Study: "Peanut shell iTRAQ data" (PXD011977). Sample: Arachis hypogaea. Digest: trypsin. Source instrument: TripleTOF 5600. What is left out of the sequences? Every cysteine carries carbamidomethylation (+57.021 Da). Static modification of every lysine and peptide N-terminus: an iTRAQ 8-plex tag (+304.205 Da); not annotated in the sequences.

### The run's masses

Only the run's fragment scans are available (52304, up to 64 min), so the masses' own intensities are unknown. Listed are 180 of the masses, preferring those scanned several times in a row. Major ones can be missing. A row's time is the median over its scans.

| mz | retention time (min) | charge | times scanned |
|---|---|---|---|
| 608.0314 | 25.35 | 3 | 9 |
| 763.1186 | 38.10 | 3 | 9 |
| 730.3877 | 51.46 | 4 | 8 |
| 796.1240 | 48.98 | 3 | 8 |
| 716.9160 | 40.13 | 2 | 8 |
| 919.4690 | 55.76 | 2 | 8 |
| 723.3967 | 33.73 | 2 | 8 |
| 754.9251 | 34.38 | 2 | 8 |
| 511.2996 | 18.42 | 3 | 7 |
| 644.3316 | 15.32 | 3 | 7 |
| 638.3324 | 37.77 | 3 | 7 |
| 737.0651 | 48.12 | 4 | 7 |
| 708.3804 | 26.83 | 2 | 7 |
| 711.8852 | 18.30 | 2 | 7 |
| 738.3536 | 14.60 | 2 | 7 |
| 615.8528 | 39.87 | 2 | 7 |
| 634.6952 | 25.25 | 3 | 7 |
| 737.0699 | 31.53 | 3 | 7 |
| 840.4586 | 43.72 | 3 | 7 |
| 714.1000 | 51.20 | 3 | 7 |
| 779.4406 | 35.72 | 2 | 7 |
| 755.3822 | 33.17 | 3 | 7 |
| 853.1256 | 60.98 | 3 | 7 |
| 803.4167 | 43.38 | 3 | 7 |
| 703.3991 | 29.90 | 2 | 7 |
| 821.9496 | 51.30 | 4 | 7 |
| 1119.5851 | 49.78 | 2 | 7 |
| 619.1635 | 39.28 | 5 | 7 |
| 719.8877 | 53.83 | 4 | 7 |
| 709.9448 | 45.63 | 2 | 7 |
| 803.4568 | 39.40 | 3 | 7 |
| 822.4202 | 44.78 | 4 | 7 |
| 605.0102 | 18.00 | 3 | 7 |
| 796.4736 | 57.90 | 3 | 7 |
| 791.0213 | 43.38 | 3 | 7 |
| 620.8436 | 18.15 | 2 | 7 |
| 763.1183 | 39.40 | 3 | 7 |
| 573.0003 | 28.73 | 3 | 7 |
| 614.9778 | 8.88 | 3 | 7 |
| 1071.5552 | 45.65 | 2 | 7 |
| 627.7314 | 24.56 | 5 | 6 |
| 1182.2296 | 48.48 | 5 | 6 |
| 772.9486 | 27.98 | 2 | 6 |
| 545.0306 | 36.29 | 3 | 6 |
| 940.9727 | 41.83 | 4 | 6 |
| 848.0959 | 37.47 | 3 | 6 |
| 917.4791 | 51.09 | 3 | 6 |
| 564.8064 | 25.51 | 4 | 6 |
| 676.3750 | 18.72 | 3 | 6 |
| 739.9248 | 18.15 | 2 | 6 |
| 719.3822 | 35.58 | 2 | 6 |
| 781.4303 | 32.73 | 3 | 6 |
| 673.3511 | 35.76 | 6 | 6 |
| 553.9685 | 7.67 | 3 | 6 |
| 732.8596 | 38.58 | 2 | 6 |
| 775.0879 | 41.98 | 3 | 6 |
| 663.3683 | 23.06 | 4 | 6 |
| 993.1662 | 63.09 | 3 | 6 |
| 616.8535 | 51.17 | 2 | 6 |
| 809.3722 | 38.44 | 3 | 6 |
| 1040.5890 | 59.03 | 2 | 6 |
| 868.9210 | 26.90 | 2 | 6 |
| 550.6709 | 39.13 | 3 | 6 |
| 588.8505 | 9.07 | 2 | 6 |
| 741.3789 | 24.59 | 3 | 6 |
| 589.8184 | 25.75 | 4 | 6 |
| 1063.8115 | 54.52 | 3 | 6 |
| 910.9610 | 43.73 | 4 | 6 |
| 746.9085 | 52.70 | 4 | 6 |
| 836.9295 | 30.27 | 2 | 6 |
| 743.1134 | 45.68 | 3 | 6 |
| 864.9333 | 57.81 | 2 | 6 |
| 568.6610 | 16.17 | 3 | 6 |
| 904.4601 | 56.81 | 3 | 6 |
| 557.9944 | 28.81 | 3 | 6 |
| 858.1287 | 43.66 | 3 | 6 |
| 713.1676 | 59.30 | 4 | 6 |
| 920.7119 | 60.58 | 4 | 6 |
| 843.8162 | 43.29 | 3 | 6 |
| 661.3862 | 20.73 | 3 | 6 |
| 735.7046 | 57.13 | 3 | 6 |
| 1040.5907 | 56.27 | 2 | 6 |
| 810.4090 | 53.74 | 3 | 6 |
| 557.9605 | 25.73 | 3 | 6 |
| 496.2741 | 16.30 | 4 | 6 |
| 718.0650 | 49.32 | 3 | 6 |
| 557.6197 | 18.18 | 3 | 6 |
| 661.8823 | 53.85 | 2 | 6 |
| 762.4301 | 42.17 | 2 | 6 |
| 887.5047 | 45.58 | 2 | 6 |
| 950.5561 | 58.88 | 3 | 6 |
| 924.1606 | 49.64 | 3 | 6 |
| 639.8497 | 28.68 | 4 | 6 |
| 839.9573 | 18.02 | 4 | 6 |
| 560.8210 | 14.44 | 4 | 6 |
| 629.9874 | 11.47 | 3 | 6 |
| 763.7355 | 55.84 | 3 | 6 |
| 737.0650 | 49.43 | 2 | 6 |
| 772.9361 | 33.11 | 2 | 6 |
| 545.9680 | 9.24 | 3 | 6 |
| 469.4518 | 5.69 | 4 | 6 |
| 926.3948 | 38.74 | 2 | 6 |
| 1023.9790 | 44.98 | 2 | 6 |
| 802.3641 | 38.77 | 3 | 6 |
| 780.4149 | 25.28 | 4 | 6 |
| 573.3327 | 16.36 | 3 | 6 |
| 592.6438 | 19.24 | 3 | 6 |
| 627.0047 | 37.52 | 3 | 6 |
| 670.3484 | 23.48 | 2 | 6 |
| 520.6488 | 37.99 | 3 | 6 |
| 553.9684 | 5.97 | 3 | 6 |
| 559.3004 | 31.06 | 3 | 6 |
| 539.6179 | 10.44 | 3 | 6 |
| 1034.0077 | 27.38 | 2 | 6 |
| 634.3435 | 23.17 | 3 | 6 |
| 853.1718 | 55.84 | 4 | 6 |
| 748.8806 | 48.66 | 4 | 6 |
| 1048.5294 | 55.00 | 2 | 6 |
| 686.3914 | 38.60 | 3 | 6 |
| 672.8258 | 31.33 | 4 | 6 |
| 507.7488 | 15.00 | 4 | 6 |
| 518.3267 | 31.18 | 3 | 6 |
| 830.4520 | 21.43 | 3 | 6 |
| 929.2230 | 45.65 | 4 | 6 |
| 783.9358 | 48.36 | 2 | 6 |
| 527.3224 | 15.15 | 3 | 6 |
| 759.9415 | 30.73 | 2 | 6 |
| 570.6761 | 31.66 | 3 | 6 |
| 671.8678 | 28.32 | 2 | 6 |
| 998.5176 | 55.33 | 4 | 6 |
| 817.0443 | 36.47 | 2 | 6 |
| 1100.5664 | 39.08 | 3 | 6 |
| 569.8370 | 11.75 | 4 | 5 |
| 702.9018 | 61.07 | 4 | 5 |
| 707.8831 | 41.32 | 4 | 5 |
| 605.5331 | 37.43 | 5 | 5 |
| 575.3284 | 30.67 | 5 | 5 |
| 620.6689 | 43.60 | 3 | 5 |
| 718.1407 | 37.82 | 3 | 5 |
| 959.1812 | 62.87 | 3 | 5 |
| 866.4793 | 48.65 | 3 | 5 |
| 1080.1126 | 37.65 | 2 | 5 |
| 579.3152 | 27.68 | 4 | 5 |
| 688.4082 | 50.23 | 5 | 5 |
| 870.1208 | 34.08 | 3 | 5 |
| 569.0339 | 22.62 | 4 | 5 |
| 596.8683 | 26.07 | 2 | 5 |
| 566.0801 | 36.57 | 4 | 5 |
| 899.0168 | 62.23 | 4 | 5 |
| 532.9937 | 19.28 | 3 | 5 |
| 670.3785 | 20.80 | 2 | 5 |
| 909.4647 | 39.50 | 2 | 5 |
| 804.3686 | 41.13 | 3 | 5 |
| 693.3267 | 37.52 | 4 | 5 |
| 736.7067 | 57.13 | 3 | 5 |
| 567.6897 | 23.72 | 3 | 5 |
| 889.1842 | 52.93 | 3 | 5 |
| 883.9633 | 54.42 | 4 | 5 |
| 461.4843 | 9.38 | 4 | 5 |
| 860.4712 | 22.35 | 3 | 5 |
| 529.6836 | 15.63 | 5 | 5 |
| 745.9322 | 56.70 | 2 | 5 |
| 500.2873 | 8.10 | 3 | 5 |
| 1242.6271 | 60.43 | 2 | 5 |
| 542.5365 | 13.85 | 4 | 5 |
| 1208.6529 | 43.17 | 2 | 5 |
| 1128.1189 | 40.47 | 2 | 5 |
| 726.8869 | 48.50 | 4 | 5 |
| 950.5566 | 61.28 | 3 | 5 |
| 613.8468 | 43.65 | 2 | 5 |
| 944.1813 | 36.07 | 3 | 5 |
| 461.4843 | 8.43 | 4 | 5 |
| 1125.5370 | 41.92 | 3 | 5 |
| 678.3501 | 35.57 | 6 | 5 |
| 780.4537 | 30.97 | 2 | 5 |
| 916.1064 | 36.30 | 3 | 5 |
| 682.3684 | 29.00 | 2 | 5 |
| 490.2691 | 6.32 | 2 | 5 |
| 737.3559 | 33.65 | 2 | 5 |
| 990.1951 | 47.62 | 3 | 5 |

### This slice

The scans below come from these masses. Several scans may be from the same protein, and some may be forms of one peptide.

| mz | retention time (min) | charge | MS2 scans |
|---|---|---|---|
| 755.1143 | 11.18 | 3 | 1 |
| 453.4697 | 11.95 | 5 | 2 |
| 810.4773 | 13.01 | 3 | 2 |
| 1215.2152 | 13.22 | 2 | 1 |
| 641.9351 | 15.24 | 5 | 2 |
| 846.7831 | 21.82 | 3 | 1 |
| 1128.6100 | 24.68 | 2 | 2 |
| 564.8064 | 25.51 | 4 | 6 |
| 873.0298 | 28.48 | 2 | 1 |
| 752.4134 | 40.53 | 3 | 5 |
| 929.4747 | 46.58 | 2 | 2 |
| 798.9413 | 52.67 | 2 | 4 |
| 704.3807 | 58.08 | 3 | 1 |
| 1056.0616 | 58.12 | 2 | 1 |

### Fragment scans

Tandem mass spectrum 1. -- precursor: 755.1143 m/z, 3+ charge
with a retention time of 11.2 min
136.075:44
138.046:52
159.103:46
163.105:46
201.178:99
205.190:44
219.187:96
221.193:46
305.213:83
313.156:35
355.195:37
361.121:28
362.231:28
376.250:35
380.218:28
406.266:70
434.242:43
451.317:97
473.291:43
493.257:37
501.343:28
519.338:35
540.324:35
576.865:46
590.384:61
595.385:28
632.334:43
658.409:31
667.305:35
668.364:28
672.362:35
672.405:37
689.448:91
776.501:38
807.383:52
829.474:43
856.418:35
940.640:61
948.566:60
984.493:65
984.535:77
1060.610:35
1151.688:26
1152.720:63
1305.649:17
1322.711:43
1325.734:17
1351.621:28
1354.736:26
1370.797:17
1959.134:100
Best candidate: TLAVSATYPDGKK
Probability: 99%
Next best: none
From: Lectin (Ahy_B09g098987, A0A444XSL0)
Fragment annotation: immonium Y 136.075 | tag ion 305.213 | b1 406.266 | y1 451.317 | b2-H2O 501.343 | b2 519.338 | y5^2 576.865 | b3 590.384 | b4 689.448 | y3 940.640 | b7 948.566 | y5 1152.720

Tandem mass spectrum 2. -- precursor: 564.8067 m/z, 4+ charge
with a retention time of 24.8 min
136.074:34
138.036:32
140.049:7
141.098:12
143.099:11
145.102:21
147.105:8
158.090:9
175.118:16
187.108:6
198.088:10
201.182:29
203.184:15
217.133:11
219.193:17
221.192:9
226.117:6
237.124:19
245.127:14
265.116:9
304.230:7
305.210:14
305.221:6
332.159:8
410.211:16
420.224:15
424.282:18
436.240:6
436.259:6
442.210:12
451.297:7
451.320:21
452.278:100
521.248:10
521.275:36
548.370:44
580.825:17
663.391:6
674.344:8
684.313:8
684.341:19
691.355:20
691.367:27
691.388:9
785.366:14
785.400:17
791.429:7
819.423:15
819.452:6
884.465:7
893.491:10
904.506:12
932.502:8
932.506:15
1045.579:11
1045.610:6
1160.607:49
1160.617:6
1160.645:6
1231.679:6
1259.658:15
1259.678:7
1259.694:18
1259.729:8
Best candidate: RDDQILN[+0.9840]VLVTYTASSR
Probability: 98%
Next best: none
From: Lectin (Ahy_B09g098987, A0A444XSL0)
Fragment annotation: immonium Y 136.074 | y1-NH3 158.090 | y1 175.118 | y2-NH3 245.127 | tag ion 305.210 | y3-NH3 332.159 | b4^2 410.211 | y4 420.224 | y5 521.275 | b7^2 580.825 | b3-NH3 674.344 | y6 684.341 | b3 691.367 | y7 785.366 | a4 791.429 | b4 819.423 | y8 884.465 | b5 932.506 | b6 1045.579 | b7 1160.617 | b8 1259.694

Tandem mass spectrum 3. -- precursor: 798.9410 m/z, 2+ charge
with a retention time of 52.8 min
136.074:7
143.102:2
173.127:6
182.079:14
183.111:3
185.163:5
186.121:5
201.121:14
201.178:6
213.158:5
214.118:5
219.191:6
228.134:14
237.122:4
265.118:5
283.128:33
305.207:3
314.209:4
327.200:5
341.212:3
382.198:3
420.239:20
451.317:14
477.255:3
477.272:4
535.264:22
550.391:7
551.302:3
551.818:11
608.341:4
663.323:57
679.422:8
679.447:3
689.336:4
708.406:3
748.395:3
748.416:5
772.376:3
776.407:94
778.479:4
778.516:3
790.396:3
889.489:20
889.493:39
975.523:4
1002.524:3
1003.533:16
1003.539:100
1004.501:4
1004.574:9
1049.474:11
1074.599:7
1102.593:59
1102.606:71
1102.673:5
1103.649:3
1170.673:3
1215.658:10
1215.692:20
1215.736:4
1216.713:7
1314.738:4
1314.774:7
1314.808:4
Best candidate: DDQILNVLVTY
Probability: 99%
Next best: none
From: Lectin (Ahy_B09g098987, A0A444XSL0)
Fragment annotation: immonium Y 136.074 | internal-VT-CO 173.127 | y1 182.079 | internal-VT-H2O 183.111 | internal-VT 201.121 | internal-VL 213.158 | internal-NV 214.118 | internal-LN 228.134 | y2-H2O 265.118 | y2 283.128 | internal-LVT 314.209 | internal-LNV 327.200 | y3 382.198 | b1 420.239 | y4-H2O 477.272 | b2 535.264 | b3 663.323 | y6 708.406 | a4 748.416 | b4 776.407 | b5 889.493 | b6 1003.539 | b7 1102.606 | b8 1215.692 | b9 1314.774

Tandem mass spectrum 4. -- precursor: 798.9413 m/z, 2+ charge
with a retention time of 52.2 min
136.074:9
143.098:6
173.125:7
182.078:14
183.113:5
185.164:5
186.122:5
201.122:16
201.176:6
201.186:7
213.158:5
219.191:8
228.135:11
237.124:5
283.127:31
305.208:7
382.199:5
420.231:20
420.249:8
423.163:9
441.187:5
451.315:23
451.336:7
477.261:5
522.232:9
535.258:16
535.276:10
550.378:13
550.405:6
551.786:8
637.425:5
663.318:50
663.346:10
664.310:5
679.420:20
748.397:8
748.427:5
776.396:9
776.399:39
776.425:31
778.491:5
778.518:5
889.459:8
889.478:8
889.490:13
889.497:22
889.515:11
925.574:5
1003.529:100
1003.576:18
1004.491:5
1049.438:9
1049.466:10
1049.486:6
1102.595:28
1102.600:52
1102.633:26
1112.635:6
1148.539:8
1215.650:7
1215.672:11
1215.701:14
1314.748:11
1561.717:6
The same precursor as scan 3. The peaks in common include that scan's b5, b6, b7, b8, b9, y1, y2 and y3.
Best candidate: DDQILNVLVTY
Probability: 99%
Next best: none
From: Lectin (Ahy_B09g098987, A0A444XSL0)
Fragment annotation: immonium Y 136.074 | y1 182.078 | internal-VT-H2O 183.113 | internal-VL-CO 185.164 | internal-VT 201.122 | internal-VL 213.158 | internal-LN 228.135 | y2 283.127 | tag ion 305.208 | y3 382.199 | b1 420.231 | y4-H2O 477.261 | b2 535.258 | b3 663.318 | b4 776.399 | b5 889.490 | b6 1003.529 | b7 1102.600 | b8 1215.701 | b9 1314.748

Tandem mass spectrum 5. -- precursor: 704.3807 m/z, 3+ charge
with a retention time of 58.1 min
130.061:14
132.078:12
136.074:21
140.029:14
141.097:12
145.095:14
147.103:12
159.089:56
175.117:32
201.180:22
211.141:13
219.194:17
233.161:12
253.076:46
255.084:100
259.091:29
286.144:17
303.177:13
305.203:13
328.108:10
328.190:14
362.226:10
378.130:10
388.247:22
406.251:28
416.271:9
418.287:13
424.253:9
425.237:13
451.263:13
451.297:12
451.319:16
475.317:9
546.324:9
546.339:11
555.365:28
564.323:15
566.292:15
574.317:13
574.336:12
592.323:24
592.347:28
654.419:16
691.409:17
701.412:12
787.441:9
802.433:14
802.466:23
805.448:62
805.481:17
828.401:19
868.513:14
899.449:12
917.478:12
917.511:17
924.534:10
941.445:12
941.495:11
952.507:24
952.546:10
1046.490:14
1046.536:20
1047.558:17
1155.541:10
Best candidate: TWVNFLEDTWVLQR
Probability: 99%
Next best: none
From: Uncharacterized protein (Ahy_A09g041793, A0A445BDT0)
Fragment annotation: immonium W 159.089 | y1 175.117 | y2 303.177 | b2-H2O 574.336 | b2 592.347 | b3 691.409 | y5 701.412 | b4-H2O 787.441 | y6 802.466 | b4 805.448 | y7 917.478 | b5 952.507 | y8 1046.536

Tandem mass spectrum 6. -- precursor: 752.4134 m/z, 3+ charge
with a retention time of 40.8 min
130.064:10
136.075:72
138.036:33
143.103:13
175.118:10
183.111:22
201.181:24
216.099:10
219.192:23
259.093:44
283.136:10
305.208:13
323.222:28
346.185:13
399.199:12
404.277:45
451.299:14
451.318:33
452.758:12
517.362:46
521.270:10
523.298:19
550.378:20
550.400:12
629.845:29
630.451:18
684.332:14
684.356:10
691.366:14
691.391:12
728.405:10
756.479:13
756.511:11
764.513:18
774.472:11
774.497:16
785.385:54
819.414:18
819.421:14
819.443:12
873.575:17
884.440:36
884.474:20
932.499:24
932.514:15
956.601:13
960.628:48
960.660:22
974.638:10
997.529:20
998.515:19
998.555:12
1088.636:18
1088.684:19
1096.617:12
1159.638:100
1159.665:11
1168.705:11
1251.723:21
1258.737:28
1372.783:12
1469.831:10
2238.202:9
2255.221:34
Compared with scan 2, the neutral mass is about 0.98 Da lighter. The peaks in common include scan 2's b3, b4, b5, y1, y5 and y6. Moved by the same mass: scan 2's b7 to 1159.638.
Best candidate: RDDQILNVLVTYTASSR
Probability: 99%
Next best: none
From: Lectin (Ahy_B09g098987, A0A444XSL0)
Fragment annotation: immonium Y 136.075 | y1 175.118 | b3^2 346.185 | y5 521.270 | b6^2 523.298 | b8^2 629.845 | y6 684.332 | b3 691.366 | y7 785.385 | b4 819.421 | y8 884.440 | b5 932.514 | y9 997.529 | y10 1096.617 | b7 1159.638 | parent 2255.221

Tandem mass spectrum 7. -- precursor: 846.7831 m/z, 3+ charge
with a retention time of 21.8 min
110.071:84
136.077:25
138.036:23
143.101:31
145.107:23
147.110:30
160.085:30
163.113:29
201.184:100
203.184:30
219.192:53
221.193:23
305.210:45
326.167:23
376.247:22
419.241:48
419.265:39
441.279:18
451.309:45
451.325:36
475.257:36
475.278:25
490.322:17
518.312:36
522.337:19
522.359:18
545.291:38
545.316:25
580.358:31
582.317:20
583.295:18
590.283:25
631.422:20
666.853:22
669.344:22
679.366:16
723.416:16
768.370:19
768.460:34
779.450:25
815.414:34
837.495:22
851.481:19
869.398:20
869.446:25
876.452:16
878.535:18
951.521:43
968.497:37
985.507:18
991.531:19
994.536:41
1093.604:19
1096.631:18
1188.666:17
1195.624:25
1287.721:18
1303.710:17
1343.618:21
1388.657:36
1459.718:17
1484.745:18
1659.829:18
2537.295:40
Best candidate: NYADTVVQHAGQAVAEGAK picked at isotope +1
Probability: 80%
Next best: NYADTVVQHAGQ[+0.9840]AVAEGAK (20%)
Either deamidation, or the instrument picked a heavier isotope.
From: Uncharacterized protein (Ahy_A09g041793, A0A445BDT0)
Fragment annotation (top candidate): immonium H 110.071 | immonium Y 136.077 | tag ion 305.210 | y1 451.325 | y7^2 475.278 | y2 522.359 | b2 582.317 | b9^2 666.853 | b4 768.370 | y5 779.450 | b5 869.446 | y6 878.535 | b6 968.497 | y10-NH3 1188.666 | b8 1195.624 | b13 1659.829

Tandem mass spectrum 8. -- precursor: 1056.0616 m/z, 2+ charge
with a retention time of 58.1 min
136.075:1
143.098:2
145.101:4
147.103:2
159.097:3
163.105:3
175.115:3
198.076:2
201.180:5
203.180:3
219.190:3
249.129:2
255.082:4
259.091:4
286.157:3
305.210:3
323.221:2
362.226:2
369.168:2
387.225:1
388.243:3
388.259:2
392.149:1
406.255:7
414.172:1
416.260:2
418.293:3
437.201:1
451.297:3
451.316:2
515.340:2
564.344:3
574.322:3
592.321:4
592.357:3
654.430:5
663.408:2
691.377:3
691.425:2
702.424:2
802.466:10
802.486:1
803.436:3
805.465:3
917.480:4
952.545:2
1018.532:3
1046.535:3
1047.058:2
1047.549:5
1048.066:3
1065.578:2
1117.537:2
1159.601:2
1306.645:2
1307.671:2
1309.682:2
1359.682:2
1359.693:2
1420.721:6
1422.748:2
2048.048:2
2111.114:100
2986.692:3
The same neutral mass as scan 5, in a different charge state and at about the same time. Shared peaks include scan 5's b4, y6, y7 and y8.
Best candidate: TWVNFLEDTWVLQR
Probability: 99%
Next best: none
From: Uncharacterized protein (Ahy_A09g041793, A0A445BDT0)
Fragment annotation: y2-NH3 286.157 | b1 406.255 | y3 416.260 | y4 515.340 | a2 564.344 | b2-H2O 574.322 | a3 663.408 | y6 802.466 | b4 805.465 | y7 917.480 | y8 1046.535 | parent-H2O^2 1047.058 | parent-NH3^2 1047.549 | y9 1159.601 | b8 1309.682 | y11 1420.721

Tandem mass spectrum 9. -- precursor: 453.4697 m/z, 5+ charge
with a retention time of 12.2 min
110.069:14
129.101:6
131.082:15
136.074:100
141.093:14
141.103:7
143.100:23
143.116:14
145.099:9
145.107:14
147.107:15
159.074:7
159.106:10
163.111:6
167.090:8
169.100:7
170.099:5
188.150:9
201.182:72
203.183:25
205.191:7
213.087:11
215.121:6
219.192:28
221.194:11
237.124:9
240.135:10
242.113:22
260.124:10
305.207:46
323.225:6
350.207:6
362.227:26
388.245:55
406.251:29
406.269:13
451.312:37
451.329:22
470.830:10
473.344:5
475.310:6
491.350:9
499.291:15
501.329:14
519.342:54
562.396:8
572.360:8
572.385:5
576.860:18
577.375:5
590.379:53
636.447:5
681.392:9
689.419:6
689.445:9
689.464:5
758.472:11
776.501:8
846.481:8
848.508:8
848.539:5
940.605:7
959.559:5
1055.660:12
The same neutral mass as scan 1, at another charge. Recurring here: scan 1's b2, b3, b4, y1 and y5^2.
Best candidate: TLAVSATYPDGKK
Probability: 99%
Next best: none
From: Lectin (Ahy_B09g098987, A0A444XSL0)
Fragment annotation: immonium Y 136.074 | internal-SAT-H2O 242.113 | internal-SAT 260.124 | y1 451.312 | a2 491.350 | b2-H2O 501.329 | b2 519.342 | b3-H2O 572.360 | y5^2 576.860 | b3 590.379 | b4 689.445 | b5-H2O 758.472 | y4 1055.660

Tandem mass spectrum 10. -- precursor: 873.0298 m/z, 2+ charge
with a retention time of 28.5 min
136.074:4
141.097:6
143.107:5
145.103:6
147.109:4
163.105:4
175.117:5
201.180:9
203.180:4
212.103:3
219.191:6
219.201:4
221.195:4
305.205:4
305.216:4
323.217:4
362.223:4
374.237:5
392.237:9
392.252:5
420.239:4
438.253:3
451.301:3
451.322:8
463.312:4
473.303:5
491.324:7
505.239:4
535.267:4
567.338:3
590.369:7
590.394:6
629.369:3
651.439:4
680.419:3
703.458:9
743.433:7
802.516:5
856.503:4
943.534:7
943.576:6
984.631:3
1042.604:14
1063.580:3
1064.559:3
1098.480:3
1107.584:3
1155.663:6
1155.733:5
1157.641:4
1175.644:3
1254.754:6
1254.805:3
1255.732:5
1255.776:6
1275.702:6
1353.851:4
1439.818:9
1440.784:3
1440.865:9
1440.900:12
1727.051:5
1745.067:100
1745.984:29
Best candidate: SVVLVSIGGNQVIR
Probability: 99%
Next best: none
From: Urease (Ahy_B10g101599, A0A444X006)
Fragment annotation: y1 175.117 | b1 392.237 | y8-NH3^2 420.239 | a2 463.312 | b2-H2O 473.303 | b3 590.369 | y5 629.369 | b4 703.458 | b5 802.516 | y8 856.503 | y9 943.534 | b7-H2O 984.631 | y10 1042.604 | y11 1155.663 | y12 1254.754 | b12-H2O 1439.818 | b12-NH3 1440.865

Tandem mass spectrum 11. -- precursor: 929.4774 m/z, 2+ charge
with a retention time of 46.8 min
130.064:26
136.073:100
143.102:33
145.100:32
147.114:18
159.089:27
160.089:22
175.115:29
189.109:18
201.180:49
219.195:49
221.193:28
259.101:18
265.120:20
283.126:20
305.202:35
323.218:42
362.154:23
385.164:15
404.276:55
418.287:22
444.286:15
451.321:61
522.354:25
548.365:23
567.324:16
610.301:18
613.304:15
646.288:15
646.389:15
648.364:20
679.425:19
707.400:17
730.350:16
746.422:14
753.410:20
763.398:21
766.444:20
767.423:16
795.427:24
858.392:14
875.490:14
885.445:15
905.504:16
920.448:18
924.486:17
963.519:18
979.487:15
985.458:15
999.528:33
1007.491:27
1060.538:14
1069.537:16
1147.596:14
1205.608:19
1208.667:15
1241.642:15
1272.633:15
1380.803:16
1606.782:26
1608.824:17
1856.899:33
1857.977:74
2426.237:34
Best candidate: none found

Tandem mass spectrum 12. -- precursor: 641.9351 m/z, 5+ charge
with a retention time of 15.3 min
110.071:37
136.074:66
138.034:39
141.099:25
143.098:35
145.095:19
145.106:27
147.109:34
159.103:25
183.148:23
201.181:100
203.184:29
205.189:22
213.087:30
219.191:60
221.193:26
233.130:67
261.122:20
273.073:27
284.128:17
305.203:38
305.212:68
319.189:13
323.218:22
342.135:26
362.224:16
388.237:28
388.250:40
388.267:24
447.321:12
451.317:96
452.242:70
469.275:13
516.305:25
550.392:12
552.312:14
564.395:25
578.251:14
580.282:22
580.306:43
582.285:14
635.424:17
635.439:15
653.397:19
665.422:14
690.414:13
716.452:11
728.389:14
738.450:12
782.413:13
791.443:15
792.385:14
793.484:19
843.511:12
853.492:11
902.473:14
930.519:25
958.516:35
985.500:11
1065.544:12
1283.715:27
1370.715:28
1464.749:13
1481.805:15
Best candidate: no confident match

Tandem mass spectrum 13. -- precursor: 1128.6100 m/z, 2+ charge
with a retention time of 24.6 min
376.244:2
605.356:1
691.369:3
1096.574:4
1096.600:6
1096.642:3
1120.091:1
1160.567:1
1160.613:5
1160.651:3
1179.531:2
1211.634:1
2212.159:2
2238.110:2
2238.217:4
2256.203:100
Compared with scan 6, this peptide measures about 0.99 Da heavier. The peaks in common include scan 6's b3 and y10. Moved by the same mass: scan 6's b7 to 1160.613.
Best candidate: RDDQILN[+0.9840]VLVTYTASSR
Probability: 60%
Next best: none
From: Lectin (Ahy_B09g098987, A0A444XSL0), if the peptide is right
Fragment annotation: b3 691.369 | y10 1096.600 | parent-NH3^2 1120.091 | b7 1160.613 | y11 1211.634 | parent 2256.203

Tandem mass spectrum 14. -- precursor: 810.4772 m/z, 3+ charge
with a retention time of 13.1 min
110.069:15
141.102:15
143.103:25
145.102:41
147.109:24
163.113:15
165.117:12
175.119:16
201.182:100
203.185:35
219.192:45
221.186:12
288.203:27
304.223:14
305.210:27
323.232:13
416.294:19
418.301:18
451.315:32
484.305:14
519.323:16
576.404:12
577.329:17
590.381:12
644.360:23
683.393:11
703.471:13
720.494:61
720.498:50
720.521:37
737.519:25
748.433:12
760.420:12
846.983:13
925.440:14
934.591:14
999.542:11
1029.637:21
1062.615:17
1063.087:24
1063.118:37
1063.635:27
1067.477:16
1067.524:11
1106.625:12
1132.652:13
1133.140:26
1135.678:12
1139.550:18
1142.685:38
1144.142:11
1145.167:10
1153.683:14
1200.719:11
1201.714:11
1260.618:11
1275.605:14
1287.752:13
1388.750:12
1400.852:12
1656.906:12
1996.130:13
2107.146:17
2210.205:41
Best candidate: KYELSHEVDLRK
Probability: 99%
Next best: none
From: Lectin (Ahy_B09g098987, A0A444XSL0)
Fragment annotation: immonium H 110.069 | tag ion 305.210 | y1 451.315 | y2-NH3 590.381 | y8^2 644.360 | y3-NH3 703.471 | y3 720.498 | b1 737.519 | b7^2 748.433 | y5 934.591 | b3 1029.637 | y6 1063.635 | b4 1142.685 | y7 1200.719 | y7 M+1 1201.714 | y8 1287.752

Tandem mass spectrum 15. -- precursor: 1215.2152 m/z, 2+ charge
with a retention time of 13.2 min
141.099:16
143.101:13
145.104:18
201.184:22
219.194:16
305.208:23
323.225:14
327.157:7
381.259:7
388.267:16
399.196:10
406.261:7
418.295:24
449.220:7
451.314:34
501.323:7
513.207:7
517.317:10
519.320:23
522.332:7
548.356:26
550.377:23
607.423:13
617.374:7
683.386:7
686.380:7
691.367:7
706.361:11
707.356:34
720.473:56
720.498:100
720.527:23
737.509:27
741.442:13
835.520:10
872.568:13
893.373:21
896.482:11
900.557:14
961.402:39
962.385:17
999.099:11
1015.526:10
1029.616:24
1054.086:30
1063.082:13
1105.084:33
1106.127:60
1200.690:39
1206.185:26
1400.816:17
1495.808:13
Same neutral mass as scan 14, in a different charge state and at about the same time. The peaks in common include that scan's b1, b3, y1 and y3.
Best candidate: KYELSHEVDLRK
Probability: 99%
Next best: none
From: Lectin (Ahy_B09g098987, A0A444XSL0)
Fragment annotation: tag ion 305.208 | y1 451.314 | y2 607.423 | y3 720.498 | b1 737.509 | y4 835.520 | a2 872.568 | b2 900.557 | b3 1029.616 | y7 1200.690 | parent-H2O^2 1206.185 | y9 1400.816 | b7 1495.808

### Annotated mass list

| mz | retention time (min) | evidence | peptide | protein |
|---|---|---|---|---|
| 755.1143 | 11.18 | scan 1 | TLAVSATYPDGKK | Lectin (A0A444XSL0) |
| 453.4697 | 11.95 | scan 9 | TLAVSATYPDGKK | Lectin (A0A444XSL0) |
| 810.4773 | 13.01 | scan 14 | KYELSHEVDLRK | Lectin (A0A444XSL0) |
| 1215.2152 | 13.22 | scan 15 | KYELSHEVDLRK | Lectin (A0A444XSL0) |
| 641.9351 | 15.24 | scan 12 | unlabelled | - |
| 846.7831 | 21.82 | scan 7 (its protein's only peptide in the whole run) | NYADTVVQHAGQAVAEGAK picked at isotope +1 (uncertain) | Uncharacterized protein (A0A445BDT0) (rests on one peptide) |
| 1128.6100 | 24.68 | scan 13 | RDDQILN[+0.9840]VLVTYTASSR (uncertain) | Lectin (A0A444XSL0), if the peptide is right |
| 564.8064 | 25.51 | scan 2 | RDDQILN[+0.9840]VLVTYTASSR | Lectin (A0A444XSL0) |
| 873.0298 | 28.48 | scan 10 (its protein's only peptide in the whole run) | SVVLVSIGGNQVIR | Urease (A0A444X006) (rests on one peptide) |
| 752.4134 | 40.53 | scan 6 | RDDQILNVLVTYTASSR | Lectin (A0A444XSL0) |
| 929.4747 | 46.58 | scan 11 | unlabelled | - |
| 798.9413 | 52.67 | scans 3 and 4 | DDQILNVLVTY | Lectin (A0A444XSL0) |
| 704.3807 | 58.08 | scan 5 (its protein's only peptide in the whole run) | TWVNFLEDTWVLQR | Uncharacterized protein (A0A445BDT0) (rests on one peptide) |
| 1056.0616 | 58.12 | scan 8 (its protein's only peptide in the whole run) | TWVNFLEDTWVLQR | Uncharacterized protein (A0A445BDT0) (rests on one peptide) |

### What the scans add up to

- Scans 1, 2, 3, 4, 6, 9, 14 and 15: 4 peptides of Lectin (Ahy_B09g098987, A0A444XSL0). These scans cover residues 183-223 of its 274 residues. Scan 13 may belong here too.
- Scans 5, 7 and 8: 2 peptides of Uncharacterized protein (Ahy_A09g041793, A0A445BDT0). These scans cover residues 26-44 and 475-488 of its 765 residues.